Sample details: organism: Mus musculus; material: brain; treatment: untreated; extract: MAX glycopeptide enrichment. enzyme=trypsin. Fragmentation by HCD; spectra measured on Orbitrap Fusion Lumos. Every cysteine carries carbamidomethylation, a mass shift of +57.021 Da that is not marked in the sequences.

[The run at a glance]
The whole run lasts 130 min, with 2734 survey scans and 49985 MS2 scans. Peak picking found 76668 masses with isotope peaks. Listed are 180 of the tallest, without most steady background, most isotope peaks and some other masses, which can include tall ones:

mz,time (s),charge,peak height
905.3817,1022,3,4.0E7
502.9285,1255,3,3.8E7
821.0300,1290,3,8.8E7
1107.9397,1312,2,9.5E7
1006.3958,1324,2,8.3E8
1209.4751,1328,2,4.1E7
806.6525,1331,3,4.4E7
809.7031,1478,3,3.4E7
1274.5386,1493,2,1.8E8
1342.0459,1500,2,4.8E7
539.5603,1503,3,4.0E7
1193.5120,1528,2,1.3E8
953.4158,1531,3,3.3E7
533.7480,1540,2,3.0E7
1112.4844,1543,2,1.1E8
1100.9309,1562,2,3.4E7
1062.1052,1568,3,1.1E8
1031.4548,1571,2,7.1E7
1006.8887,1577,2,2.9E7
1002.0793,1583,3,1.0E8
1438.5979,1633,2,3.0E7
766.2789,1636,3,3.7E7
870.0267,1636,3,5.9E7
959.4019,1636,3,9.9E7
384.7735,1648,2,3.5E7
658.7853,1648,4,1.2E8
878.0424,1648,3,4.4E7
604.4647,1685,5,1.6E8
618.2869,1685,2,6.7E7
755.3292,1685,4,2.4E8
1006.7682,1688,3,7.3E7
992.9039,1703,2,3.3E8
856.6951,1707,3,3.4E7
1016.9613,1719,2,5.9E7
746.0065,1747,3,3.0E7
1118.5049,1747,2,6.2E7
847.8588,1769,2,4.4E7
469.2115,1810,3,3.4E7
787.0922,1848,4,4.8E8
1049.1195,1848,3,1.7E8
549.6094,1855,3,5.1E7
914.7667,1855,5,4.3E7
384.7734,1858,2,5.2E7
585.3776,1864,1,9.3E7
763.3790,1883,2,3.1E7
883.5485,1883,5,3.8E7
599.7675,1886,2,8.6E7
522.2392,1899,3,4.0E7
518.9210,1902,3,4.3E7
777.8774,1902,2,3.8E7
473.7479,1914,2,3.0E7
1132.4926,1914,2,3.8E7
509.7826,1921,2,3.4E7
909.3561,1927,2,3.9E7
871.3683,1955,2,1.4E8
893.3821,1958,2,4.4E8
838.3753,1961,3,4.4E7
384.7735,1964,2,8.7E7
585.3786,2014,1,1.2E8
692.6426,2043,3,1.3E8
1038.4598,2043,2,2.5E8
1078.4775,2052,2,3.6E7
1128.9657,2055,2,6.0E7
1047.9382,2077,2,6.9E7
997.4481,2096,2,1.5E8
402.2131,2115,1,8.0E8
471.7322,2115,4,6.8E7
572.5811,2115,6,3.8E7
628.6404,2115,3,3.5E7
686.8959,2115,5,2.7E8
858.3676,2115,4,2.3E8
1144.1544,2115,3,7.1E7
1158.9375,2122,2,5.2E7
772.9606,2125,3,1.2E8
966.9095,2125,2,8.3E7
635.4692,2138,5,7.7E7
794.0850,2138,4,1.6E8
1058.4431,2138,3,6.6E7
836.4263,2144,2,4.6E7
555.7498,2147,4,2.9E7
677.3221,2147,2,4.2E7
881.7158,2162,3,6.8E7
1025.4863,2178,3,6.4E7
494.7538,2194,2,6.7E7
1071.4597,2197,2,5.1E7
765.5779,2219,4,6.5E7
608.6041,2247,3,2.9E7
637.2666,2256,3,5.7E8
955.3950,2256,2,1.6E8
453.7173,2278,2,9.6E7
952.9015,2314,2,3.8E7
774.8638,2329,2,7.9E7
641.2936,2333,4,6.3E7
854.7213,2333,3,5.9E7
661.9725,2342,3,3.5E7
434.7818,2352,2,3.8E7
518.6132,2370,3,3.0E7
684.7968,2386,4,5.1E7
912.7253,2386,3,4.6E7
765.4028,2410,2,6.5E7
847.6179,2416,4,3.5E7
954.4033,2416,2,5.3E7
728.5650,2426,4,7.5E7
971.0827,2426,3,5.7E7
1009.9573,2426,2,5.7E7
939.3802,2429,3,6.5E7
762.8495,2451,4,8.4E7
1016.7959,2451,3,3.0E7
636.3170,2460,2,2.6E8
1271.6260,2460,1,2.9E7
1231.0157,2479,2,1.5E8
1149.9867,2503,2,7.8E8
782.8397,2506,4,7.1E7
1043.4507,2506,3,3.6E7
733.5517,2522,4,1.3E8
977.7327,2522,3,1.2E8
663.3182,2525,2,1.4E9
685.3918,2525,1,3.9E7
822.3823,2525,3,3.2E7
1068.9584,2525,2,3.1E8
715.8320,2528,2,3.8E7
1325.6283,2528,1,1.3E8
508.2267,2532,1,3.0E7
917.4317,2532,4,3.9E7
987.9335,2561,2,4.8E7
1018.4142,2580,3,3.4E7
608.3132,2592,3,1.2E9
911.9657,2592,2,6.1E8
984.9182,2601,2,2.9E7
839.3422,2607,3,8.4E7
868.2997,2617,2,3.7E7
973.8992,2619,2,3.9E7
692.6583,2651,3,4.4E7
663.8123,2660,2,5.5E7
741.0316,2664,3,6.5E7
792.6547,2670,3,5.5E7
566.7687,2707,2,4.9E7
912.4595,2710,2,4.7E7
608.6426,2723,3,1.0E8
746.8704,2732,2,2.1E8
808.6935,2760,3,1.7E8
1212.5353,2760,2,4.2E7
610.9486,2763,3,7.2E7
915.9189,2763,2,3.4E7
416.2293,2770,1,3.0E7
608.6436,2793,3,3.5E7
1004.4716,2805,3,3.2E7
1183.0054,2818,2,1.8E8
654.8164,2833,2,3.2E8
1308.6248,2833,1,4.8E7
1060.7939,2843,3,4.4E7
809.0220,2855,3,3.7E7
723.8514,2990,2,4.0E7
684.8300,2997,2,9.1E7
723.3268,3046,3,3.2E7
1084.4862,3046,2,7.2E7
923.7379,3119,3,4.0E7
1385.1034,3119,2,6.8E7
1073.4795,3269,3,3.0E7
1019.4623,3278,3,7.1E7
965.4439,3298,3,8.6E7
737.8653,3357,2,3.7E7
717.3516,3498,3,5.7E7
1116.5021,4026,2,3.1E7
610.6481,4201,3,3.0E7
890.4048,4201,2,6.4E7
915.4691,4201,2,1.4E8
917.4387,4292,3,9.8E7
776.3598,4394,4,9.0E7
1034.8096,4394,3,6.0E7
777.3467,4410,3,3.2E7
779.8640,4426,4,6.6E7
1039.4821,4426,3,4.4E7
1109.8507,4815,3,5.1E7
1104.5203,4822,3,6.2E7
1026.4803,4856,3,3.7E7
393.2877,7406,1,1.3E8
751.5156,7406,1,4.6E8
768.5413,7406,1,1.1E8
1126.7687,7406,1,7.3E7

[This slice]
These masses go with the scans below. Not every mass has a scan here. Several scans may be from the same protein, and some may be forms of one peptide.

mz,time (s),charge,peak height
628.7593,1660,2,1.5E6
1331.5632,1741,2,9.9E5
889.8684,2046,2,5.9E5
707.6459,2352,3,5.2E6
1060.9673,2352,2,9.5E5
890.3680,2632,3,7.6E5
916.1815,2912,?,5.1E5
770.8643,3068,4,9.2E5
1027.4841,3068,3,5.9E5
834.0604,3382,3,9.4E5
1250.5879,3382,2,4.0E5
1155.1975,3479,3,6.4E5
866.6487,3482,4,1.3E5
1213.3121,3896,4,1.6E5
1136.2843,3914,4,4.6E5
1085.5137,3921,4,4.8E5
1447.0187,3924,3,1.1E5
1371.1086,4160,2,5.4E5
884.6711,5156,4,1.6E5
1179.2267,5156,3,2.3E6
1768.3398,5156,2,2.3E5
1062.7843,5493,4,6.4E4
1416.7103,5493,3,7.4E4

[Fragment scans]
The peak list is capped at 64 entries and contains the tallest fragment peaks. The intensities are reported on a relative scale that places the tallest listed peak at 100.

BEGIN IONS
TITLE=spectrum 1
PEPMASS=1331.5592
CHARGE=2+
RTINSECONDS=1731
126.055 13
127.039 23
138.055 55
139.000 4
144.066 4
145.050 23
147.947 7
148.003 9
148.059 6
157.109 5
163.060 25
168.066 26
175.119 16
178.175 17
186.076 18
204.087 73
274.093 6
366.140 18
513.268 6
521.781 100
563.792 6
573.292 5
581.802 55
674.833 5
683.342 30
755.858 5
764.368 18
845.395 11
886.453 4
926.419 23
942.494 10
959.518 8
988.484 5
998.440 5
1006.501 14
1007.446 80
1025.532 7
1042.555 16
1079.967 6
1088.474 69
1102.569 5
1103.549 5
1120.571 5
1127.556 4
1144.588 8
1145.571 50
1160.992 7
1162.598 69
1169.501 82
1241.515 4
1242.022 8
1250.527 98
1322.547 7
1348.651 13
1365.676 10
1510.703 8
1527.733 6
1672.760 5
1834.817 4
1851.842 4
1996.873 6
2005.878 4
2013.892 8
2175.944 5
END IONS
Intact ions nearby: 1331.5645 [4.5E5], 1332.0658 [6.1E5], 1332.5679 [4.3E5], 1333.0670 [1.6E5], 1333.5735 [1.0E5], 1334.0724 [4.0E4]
Annotation: none
Match: unassigned

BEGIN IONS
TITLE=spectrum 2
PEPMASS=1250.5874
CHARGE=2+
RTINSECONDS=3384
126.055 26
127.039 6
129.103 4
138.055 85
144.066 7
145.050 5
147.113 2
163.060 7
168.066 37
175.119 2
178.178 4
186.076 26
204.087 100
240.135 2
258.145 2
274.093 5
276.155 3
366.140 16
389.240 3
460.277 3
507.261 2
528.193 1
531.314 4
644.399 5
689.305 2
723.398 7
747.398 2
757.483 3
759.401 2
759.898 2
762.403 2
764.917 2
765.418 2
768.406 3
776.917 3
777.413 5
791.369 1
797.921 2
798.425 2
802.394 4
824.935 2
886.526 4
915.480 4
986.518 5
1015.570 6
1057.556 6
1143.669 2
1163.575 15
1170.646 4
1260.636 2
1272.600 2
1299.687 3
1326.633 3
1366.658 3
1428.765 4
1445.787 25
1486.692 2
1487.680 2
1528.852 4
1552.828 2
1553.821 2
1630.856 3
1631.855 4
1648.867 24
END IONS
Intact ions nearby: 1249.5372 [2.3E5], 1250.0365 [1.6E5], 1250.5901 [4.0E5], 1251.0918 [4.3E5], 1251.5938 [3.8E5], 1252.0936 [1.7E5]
Annotation:
- y1, 147.113
- y2, 276.155
- y3, 389.240
- y4, 460.277
- y5, 531.314
- y6, 644.399
- y7, 757.483
- y8, 886.526
- y9, 1015.570
- y10, 1143.669
- b6, 689.305
- b7, 802.394
- b8, 915.480
- b9, 986.518
- b10, 1057.556
- b11, 1170.646
- b12, 1299.687
- y1-H2O, 129.103
- y2-H2O, 258.145
- oxonium HexNAc fragment, 138.055
- oxonium HexNAc fragment, 144.066
- oxonium HexNAc-2H2O, 168.066
- oxonium HexNAc-H2O, 186.076
- oxonium HexNAc, 204.087
- oxonium HexHexNAc, 366.140
- oxonium Hex2HexNAc, 528.193
- Y0(2+), 723.398
- Y1(2+), 824.935
- Y0, 1445.787
- Y1, 1648.867
Match: NSTKEEILAALEK plus an N-glycan near 1054 Da; its composition is open
Confidence: 90%
Protein: Prosaposin (Psap, Q61207)

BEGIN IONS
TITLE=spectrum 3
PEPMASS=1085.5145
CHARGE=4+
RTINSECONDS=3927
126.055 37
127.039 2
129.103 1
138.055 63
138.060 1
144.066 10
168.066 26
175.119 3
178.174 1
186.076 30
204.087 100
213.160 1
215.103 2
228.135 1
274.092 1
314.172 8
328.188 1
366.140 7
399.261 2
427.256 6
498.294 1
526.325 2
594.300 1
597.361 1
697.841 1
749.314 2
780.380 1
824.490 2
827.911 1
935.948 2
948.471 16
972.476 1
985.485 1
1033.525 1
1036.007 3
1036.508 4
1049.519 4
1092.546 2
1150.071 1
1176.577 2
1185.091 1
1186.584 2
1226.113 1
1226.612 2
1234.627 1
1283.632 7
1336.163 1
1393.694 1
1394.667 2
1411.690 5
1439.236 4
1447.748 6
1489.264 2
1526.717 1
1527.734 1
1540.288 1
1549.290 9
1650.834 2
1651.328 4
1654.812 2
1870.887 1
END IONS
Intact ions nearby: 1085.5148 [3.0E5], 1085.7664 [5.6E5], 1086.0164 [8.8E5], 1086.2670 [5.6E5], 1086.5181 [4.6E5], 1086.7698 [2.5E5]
Annotation:
- y1, 175.119
- y5, 594.300
- y6, 780.380
- y8, 948.471
- y9, 1049.519
- y10, 1186.584
- y11, 1283.632
- y12, 1411.690
- y13, 1526.717
- y14, 1654.812
- y14(2+), 827.911
- y16, 1870.887
- y16(2+), 935.948
- y17(2+), 985.485
- y18(2+), 1036.007
- y19(2+), 1092.546
- y21(2+), 1185.091
- y22(2+), 1234.627
- b2, 215.103
- b3, 314.172
- b4, 427.256
- b5, 526.325
- b6, 597.361
- b8, 824.490
- y12-NH3, 1394.667
- y12-NH3(2+), 697.841
- y21-NH3(2+), 1176.577
- y22-NH3(2+), 1226.113
- a4, 399.261
- oxonium HexNAc fragment, 138.055
- oxonium HexNAc fragment, 144.066
- oxonium HexNAc-2H2O, 168.066
- oxonium HexNAc-H2O, 186.076
- oxonium HexNAc, 204.087
- oxonium HexHexNAc, 366.140
- Y0(2+), 1447.748
- Y1(2+), 1549.290
- Y2(2+), 1650.834
- int VI, 213.160
- int NL, 228.135
- int DVI, 328.188
- y18(2+) iso1, 1036.508
- y22-NH3(2+) iso1, 1226.612
- Y2(2+) iso1, 1651.328
Match: VDVIVANLTVTDKDQPHTPAWNAAYR carrying about 1445 Da of N-glycan of unsettled composition
Confidence: 90%
Protein: Cadherin-2 (Cdh2, P15116)

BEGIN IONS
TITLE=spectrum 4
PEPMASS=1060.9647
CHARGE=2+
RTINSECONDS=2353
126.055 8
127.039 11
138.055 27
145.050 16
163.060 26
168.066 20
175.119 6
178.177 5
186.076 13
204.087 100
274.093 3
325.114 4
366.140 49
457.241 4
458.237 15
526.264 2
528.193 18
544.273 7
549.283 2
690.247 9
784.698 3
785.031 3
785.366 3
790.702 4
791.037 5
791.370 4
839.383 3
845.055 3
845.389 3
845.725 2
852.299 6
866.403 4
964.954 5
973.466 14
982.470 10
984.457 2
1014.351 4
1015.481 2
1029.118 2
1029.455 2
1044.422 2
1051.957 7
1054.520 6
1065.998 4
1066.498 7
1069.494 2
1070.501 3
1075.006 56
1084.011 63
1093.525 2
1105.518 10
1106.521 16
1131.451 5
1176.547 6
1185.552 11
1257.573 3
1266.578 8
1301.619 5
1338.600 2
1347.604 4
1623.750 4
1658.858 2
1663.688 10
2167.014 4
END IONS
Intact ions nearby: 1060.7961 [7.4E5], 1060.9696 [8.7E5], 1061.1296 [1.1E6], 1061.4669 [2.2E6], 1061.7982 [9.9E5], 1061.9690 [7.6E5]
Annotation:
- y1, 175.119
- y4, 458.237
- y9, 1044.422
- y10, 1131.451
- b17, 1663.688
- precursor-H2O(2+), 1051.957
Match: SSEAAGSSSLISHCSSDPADR
Confidence: 60%
Lower-ranked matches: something else - 40%
Protein: TBC1 domain family member 24 (Tbc1d24, Q3UUG6), if the peptide is right

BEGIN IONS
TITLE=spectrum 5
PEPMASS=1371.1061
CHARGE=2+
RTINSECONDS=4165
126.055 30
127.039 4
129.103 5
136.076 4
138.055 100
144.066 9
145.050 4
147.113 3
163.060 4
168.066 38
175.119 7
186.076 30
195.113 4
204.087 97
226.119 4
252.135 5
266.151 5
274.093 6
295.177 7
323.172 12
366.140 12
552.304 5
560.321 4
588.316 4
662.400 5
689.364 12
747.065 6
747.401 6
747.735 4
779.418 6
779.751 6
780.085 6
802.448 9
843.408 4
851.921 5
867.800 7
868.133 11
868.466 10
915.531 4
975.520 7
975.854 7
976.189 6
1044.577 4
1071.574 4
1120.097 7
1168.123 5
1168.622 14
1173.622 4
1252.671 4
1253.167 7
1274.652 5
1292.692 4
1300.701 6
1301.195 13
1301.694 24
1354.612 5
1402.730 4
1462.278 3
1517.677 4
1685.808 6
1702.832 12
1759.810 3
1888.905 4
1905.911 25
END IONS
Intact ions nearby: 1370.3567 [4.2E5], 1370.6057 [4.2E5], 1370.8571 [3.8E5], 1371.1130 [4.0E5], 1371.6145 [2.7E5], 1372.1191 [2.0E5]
Annotation:
- y1, 147.113
- y4, 552.304
- y5, 689.364
- y6, 802.448
- y7, 915.531
- y8, 1044.577
- y9, 1173.622
- y11, 1402.730
- y1-H2O, 129.103
- oxonium HexNAc fragment, 138.055
- oxonium HexNAc fragment, 144.066
- oxonium HexNAc-2H2O, 168.066
- oxonium HexNAc-H2O, 186.076
- oxonium HexNAc, 204.087
- oxonium HexHexNAc, 366.140
- Y0(2+), 851.921
- Y0, 1702.832
- Y1, 1905.911
- immonium Y, 136.076
Match: DNATQEEILHYLEK carrying about 1038 Da of N-glycan of unsettled composition
Confidence: 90%
Protein: Prosaposin (Psap, Q61207)

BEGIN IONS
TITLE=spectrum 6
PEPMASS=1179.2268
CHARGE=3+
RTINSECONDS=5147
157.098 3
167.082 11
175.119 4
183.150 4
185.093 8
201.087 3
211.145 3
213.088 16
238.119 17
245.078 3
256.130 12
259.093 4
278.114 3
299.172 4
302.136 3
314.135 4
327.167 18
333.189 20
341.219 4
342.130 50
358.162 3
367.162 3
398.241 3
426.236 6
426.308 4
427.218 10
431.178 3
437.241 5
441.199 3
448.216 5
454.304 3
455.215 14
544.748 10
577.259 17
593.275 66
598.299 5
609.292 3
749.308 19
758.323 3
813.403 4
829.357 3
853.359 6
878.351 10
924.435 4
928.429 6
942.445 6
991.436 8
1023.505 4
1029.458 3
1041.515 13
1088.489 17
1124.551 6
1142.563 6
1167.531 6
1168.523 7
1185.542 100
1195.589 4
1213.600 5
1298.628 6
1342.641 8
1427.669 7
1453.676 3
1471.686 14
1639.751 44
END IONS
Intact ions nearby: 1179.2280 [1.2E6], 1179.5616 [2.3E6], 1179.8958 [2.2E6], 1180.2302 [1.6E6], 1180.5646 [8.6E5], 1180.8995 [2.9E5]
Annotation:
- y1, 175.119
- y3, 333.189
- y4, 448.216
- y5, 577.259
- y7, 749.308
- y8, 878.351
- y9, 991.436
- y10, 1088.489
- y10(2+), 544.748
- y11, 1185.542
- y11(2+), 593.275
- y12, 1298.628
- y13, 1427.669
- y15, 1639.751
- b4, 341.219
- b5, 454.304
- b8, 813.403
- b9, 942.445
- b10, 1041.515
- b11, 1142.563
- b12, 1213.600
- b13, 1342.641
- b14, 1471.686
- y11-H2O, 1167.531
- y11-NH3, 1168.523
- b9-H2O, 924.435
- b10-H2O, 1023.505
- b11-H2O, 1124.551
- b12-H2O, 1195.589
- b14-H2O, 1453.676
- a5, 426.308
- int PS-CO, 157.098
- int PS-H2O, 167.082
- int IP-CO, 183.150
- int PS, 185.093
- int AE, 201.087
- int IP, 211.145
- int PD, 213.088
- int PSA-H2O, 238.119
- int DE, 245.078
- int PSA, 256.130
- int EE, 259.093
- int TAE, 302.136
- int EPS, 314.135
- int PSAA, 327.167
- int PDE, 342.130
- int IDE, 358.162
- int PSAAV, 426.236
- int TAEE, 431.178
- int EIPP, 437.241
- int VPDE, 441.199
- int PDEI, 455.215
- int PPLEGD, 609.292
Match: LGLGIDEDEVTAEEPSAAVPDEIPPLEGDEDASR
Confidence: 99%
Protein: Heat shock protein HSP 90-beta (Hsp90ab1, P11499)

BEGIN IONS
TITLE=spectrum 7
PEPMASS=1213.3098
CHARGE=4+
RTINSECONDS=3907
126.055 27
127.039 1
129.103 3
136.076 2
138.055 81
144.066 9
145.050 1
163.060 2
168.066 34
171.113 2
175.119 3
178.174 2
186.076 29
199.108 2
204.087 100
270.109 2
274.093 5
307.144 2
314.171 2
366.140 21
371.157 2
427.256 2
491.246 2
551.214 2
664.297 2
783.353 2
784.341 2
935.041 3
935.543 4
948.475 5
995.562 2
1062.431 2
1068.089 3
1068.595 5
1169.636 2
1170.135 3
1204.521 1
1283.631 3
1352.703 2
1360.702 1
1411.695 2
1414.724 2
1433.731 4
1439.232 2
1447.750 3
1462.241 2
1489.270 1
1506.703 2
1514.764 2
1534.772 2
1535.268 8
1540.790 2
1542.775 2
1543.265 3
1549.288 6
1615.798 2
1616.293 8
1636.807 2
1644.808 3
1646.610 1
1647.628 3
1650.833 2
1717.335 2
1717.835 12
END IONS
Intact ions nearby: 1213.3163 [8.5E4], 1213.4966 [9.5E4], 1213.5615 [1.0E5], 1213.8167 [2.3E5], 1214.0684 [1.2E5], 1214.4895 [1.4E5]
Annotation:
- y1, 175.119
- y8, 948.475
- y11, 1283.631
- y12, 1411.695
- b3, 314.171
- b4, 427.256
- b25(2+), 1360.702
- y14-H2O, 1636.807
- oxonium HexNAc fragment, 138.055
- oxonium HexNAc fragment, 144.066
- oxonium HexNAc-2H2O, 168.066
- oxonium HexNAc-H2O, 186.076
- oxonium HexNAc, 204.087
- oxonium HexHexNAc, 366.140
- Y0(2+), 1447.750
- Y1(2+), 1549.288
- Y2(2+), 1650.833
- int VA, 171.113
- int TP, 199.108
- immonium Y, 136.076
Match: VDVIVANLTVTDKDQPHTPAWNAAYR with an N-glycan of about 1956 Da, composition not settled
Confidence: 90%
Protein: Cadherin-2 (Cdh2, P15116)

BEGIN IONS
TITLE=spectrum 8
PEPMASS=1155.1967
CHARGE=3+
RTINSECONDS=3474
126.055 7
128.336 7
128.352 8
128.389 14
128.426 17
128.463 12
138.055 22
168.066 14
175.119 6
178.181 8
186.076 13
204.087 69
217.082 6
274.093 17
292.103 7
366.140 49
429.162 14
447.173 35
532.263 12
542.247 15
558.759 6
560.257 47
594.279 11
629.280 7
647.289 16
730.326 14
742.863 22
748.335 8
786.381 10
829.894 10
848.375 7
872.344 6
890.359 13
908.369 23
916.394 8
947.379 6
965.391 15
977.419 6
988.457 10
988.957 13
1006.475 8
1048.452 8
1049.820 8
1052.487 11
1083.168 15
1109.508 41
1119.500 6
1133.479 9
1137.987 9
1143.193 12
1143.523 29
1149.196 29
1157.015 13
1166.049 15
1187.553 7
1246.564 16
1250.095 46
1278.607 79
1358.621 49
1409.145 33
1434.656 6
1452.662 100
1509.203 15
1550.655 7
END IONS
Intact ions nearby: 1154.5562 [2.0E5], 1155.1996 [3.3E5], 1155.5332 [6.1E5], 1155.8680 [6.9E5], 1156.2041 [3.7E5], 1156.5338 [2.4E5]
Annotation:
- y1, 175.119
- y7, 916.394
- y9(2+), 558.759
- y10, 1187.553
- y10(2+), 594.279
- y13(2+), 742.863
- y14(2+), 786.381
- y15(2+), 829.894
- y18(2+), 988.457
- y19(2+), 1052.487
- y20(2+), 1109.508
- y21(2+), 1166.049
- y23(2+), 1250.095
- y24(2+), 1278.607
- y25(2+), 1358.621
- y26(2+), 1409.145
- y27(2+), 1452.662
- y28(2+), 1509.203
- y30(3+), 1083.168
- b2, 217.082
- b4, 447.173
- b5, 560.257
- b6, 647.289
- b7, 748.335
- b8, 908.369
- b9, 965.391
- b11, 1133.479
- b12, 1246.564
- b4-H2O, 429.162
- b5-H2O, 542.247
- b6-H2O, 629.280
- b7-H2O, 730.326
- b8-H2O, 890.359
- b9-H2O, 947.379
- a5, 532.263
- precursor-H2O(3+), 1149.196
- y18(2+) iso1, 988.957
Match: SETEISTCGPALNQSTESSPSIATVCHSEEVR
Confidence: 99%
Protein: E3 ubiquitin-protein ligase Praja-2 (Pja2, Q80U04)

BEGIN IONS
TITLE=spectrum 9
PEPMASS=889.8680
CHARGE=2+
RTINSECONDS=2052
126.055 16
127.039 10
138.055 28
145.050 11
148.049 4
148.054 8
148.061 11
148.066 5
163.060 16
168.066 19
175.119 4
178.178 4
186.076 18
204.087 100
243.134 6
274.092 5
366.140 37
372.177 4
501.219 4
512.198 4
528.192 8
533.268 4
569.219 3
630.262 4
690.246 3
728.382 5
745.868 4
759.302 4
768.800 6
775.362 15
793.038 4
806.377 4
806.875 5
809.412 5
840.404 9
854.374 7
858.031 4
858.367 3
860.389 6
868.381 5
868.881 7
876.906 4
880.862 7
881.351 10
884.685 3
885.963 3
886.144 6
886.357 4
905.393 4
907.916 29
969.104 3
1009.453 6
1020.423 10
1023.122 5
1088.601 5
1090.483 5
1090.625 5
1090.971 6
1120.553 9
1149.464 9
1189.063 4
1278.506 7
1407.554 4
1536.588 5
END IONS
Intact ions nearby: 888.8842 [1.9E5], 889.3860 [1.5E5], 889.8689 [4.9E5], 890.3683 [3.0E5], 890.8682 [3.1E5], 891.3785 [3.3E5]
Annotation:
- y1, 175.119
- y5, 533.268
- y8, 905.393
- y9, 1020.423
- y10, 1149.464
- y11, 1278.506
- y12, 1407.554
- y13, 1536.588
- y13(2+), 768.800
- b2, 243.134
- b3, 372.177
- b4, 501.219
- b5, 630.262
- b6, 759.302
- precursor-H2O(2+), 880.862
- precursor-NH3(2+), 881.351
Match: IEEEEEDENEDSGVR
Confidence: 99%
Protein: Sickle tail protein (Skt, A2AQ25)

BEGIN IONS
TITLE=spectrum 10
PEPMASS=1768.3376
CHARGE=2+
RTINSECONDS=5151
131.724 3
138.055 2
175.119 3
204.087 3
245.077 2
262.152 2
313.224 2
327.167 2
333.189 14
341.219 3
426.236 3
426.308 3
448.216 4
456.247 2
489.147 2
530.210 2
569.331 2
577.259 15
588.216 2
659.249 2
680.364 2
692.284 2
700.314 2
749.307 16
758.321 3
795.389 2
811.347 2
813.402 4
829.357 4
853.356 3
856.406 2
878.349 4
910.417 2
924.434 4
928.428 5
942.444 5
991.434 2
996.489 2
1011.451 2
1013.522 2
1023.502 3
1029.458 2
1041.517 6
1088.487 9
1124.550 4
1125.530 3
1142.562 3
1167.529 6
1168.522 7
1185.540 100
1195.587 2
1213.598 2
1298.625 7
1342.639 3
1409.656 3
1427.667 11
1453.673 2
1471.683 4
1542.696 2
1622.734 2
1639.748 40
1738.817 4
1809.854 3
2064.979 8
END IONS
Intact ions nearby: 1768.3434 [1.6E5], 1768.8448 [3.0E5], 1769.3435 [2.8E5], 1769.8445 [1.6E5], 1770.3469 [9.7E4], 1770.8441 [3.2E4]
Same neutral mass as scan 6, in a different charge state and at about the same time. Shared peaks include that scan's y7, y8, y9, y10, y11, y12, y13 and y15.
Annotation:
- y1, 175.119
- y2, 262.152
- y3, 333.189
- y4, 448.216
- y5, 577.259
- y6, 692.284
- y7, 749.307
- y8, 878.349
- y9, 991.434
- y10, 1088.487
- y11, 1185.540
- y12, 1298.625
- y13, 1427.667
- y14, 1542.696
- y15, 1639.748
- y16, 1738.817
- y17, 1809.854
- y20, 2064.979
- b4, 341.219
- b6, 569.331
- b8, 813.402
- b9, 942.444
- b10, 1041.517
- b11, 1142.562
- b12, 1213.598
- b13, 1342.639
- b14, 1471.683
- y11-H2O, 1167.529
- y11-NH3, 1168.522
- y13-H2O, 1409.656
- y15-NH3, 1622.734
- b7-H2O, 680.364
- b8-H2O, 795.389
- b9-H2O, 924.434
- b10-H2O, 1023.502
- b11-H2O, 1124.550
- b12-H2O, 1195.587
- b14-H2O, 1453.673
- a4, 313.224
- a10, 1013.522
- int DE, 245.077
- int PSAA, 327.167
- int PSAAV, 426.236
- int DEDE, 489.147
Match: LGLGIDEDEVTAEEPSAAVPDEIPPLEGDEDASR
Confidence: 99%
Protein: Heat shock protein HSP 90-beta (Hsp90ab1, P11499)

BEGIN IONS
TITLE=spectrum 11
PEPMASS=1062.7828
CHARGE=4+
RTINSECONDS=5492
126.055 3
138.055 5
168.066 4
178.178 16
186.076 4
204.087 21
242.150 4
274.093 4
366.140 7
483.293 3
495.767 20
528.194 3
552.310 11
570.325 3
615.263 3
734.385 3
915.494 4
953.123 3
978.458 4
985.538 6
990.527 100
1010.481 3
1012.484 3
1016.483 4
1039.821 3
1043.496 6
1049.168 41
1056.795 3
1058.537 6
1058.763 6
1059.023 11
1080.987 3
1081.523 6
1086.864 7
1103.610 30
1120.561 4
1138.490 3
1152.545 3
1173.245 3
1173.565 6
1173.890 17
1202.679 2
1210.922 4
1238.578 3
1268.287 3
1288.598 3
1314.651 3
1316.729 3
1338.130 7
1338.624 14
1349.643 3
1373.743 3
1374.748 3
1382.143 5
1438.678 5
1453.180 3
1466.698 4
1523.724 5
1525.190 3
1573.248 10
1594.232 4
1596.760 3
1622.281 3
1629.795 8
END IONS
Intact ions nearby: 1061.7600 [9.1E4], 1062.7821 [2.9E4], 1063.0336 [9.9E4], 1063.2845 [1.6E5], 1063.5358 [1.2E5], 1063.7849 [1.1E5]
Annotation:
- y9, 990.527
- y9(2+), 495.767
- y10, 1103.610
- y10(2+), 552.310
- y11, 1202.679
- y12, 1316.729
- y13, 1373.743
- b2, 242.150
- b4, 483.293
- b5, 570.325
- b10, 985.538
- b23(2+), 1152.545
- b27(2+), 1288.598
- b28(2+), 1338.130
- b31(2+), 1466.698
- b32(2+), 1523.724
- b33(2+), 1573.248
- b34(2+), 1629.795
- b28(2+) iso1, 1338.624
- y13 iso1, 1374.748
Match: LQQLSGSSAISSSDLFGNMDGAHGGGTVSLGNVLPTADIAQFK
Confidence: 90%

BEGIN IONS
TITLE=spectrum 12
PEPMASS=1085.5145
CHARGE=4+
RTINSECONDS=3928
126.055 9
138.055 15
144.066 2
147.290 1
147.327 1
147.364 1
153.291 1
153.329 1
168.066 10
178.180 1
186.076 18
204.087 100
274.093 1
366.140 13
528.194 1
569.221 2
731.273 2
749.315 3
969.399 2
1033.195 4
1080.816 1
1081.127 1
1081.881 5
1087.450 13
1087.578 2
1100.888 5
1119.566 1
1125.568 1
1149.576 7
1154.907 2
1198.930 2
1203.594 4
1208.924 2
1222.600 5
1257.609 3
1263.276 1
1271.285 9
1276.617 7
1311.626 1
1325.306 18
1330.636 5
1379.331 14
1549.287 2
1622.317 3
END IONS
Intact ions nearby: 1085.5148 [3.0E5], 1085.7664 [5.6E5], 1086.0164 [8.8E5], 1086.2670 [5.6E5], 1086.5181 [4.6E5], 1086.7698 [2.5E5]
Annotation: none
Match: none found

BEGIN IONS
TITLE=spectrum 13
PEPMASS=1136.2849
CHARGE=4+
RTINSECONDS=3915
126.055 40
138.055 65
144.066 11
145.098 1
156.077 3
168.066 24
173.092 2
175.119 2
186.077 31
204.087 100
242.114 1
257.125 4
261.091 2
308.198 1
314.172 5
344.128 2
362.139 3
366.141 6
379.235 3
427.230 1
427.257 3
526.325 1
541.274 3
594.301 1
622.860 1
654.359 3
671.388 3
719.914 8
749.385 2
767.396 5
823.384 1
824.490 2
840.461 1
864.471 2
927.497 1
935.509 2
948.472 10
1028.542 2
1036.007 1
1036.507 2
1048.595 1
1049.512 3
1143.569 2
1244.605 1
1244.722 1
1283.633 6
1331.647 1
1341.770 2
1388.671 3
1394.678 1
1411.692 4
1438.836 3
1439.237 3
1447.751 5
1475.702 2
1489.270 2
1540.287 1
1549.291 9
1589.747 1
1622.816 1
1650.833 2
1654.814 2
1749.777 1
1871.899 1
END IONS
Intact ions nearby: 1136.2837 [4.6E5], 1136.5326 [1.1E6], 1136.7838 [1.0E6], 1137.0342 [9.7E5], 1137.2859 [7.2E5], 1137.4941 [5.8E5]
Annotation:
- y1, 175.119
- y5, 594.301
- y8, 948.472
- y9, 1049.512
- y11, 1283.633
- y12, 1411.692
- y14, 1654.814
- y18(2+), 1036.007
- b3, 314.172
- b4, 427.257
- b5, 526.325
- b8, 824.490
- oxonium HexNAc fragment, 138.055
- oxonium HexNAc fragment, 144.066
- oxonium HexNAc-2H2O, 168.066
- oxonium HexNAc-H2O, 186.077
- oxonium HexNAc, 204.087
- oxonium HexHexNAc, 366.141
- Y0(2+), 1447.751
- Y1(2+), 1549.291
- Y2(2+), 1650.833
- int NAA, 257.125
- y18(2+) iso1, 1036.507
Match: VDVIVANLTVTDKDQPHTPAWNAAYR, glycosylated (about 1648 Da of glycan, composition uncertain)
Confidence: 90%
Protein: Cadherin-2 (Cdh2, P15116)

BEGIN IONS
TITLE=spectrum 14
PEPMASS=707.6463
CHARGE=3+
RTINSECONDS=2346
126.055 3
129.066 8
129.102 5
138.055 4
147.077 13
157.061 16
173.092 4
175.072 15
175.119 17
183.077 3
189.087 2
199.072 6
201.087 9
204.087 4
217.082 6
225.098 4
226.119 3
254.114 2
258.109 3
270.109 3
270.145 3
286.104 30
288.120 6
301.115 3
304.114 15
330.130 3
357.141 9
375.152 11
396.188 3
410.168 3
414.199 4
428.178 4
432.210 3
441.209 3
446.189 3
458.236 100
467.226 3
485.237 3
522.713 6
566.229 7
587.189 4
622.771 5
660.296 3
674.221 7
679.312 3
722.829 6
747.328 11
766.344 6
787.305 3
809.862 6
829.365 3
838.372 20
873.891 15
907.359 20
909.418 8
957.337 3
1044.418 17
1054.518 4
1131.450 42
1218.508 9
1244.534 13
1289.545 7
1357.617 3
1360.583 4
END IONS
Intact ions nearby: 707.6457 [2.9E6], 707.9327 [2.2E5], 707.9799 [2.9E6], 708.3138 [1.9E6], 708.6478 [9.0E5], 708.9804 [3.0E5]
Annotation:
- y1, 175.119
- y4, 458.236
- y6, 660.296
- y7, 747.328
- y8, 907.359
- y9, 1044.418
- y9(2+), 522.713
- y10, 1131.450
- y10(2+), 566.229
- y11, 1244.534
- y11(2+), 622.771
- y12, 1357.617
- y12(2+), 679.312
- y13(2+), 722.829
- y14(2+), 766.344
- y15(2+), 809.862
- y16(2+), 838.372
- y17(2+), 873.891
- b2, 175.072
- b3, 304.114
- b4, 375.152
- b5, 446.189
- y4-NH3, 441.209
- y16-H2O(2+), 829.365
- b2-H2O, 157.061
- b3-H2O, 286.104
- b4-H2O, 357.141
- b5-H2O, 428.178
- a2, 147.077
- int AG, 129.066
- int EA-CO, 173.092
- int EA-H2O, 183.077
- int SE-CO, 189.087
- int SE-H2O, 199.072
- int EA, 201.087
- int SE, 217.082
- int SH, 225.098
- int SEA-H2O, 270.109
- int SEA, 288.120
Match: SSEAAGSSSLISHCSSDPADR
Confidence: 99%
Protein: TBC1 domain family member 24 (Tbc1d24, Q3UUG6)

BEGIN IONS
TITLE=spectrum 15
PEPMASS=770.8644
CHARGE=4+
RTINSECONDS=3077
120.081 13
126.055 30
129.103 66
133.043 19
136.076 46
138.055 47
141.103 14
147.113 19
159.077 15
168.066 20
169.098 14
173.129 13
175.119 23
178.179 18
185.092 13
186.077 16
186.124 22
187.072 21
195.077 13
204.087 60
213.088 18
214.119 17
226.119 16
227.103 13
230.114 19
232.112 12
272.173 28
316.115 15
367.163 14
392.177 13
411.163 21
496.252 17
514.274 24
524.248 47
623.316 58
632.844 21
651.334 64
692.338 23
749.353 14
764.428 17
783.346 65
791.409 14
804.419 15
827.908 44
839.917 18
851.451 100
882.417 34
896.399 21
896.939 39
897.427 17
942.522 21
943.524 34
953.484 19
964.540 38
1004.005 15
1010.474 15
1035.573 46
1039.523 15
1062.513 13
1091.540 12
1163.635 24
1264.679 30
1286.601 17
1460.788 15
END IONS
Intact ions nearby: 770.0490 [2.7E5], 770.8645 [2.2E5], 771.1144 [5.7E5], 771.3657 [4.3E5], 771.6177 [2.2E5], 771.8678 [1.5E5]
Annotation:
- y1, 175.119
- y2, 272.173
- y4, 514.274
- y5, 651.334
- y7, 851.451
- y8, 964.540
- y9, 1035.573
- y10, 1163.635
- y11, 1264.679
- y11(2+), 632.844
- b2, 187.072
- b4, 411.163
- b5, 524.248
- b6, 623.316
- b7, 783.346
- b7(2+), 392.177
- b8, 882.417
- b9, 1010.474
- a2, 159.077
- a5, 496.252
- int QP, 226.119
- int QT, 230.114
- immonium C(cam), 133.043
- immonium Y, 136.076
Match: ADSHLVCVQNDDGNYQTQAISIHNQPR
Confidence: 99%
Protein: Zinc finger FYVE domain-containing protein 9 (ZFYVE9, O95405, Homo sapiens)

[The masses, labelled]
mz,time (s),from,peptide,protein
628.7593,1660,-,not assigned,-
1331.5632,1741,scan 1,not assigned,-
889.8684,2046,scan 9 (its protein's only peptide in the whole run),IEEEEEDENEDSGVR,Skt (rests on one peptide)
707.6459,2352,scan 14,SSEAAGSSSLISHCSSDPADR,Tbc1d24
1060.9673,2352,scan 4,SSEAAGSSSLISHCSSDPADR (uncertain),"Tbc1d24, if the peptide is right"
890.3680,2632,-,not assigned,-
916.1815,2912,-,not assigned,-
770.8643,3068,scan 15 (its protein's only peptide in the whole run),ADSHLVCVQNDDGNYQTQAISIHNQPR,ZFYVE9 (rests on one peptide)
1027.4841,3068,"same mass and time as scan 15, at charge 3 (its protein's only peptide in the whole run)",ADSHLVCVQNDDGNYQTQAISIHNQPR,ZFYVE9 (rests on one peptide)
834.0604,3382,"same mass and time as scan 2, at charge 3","NSTKEEILAALEK, glycosylated (about 1054 Da of glycan, composition uncertain)",Psap
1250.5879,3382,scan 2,"NSTKEEILAALEK, glycosylated (about 1054 Da of glycan, composition uncertain)",Psap
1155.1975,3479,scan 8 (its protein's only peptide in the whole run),SETEISTCGPALNQSTESSPSIATVCHSEEVR,Pja2 (rests on one peptide)
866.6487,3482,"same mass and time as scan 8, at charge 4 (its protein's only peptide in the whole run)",SETEISTCGPALNQSTESSPSIATVCHSEEVR,Pja2 (rests on one peptide)
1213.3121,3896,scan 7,VDVIVANLTVTDKDQPHTPAWNAAYR plus an N-glycan near 1956 Da; its composition is open,Cdh2
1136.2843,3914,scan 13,VDVIVANLTVTDKDQPHTPAWNAAYR plus an N-glycan near 1648 Da; its composition is open,Cdh2
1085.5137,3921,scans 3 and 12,"VDVIVANLTVTDKDQPHTPAWNAAYR with an N-glycan of about 1445 Da, composition not settled",Cdh2
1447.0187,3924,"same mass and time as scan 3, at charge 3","VDVIVANLTVTDKDQPHTPAWNAAYR with an N-glycan of about 1445 Da, composition not settled",Cdh2
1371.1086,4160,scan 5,DNATQEEILHYLEK carrying about 1038 Da of N-glycan of unsettled composition,Psap
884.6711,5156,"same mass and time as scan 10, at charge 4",LGLGIDEDEVTAEEPSAAVPDEIPPLEGDEDASR,Hsp90ab1
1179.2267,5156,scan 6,LGLGIDEDEVTAEEPSAAVPDEIPPLEGDEDASR,Hsp90ab1
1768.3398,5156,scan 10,LGLGIDEDEVTAEEPSAAVPDEIPPLEGDEDASR,Hsp90ab1
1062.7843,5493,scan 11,LQQLSGSSAISSSDLFGNMDGAHGGGTVSLGNVLPTADIAQFK,-
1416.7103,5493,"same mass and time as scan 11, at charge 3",LQQLSGSSAISSSDLFGNMDGAHGGGTVSLGNVLPTADIAQFK,-

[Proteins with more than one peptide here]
- Scans 2 and 5: 2 peptides of Prosaposin (Psap, Q61207). These scans cover residues 79-92 and 459-471 of its 557 residues.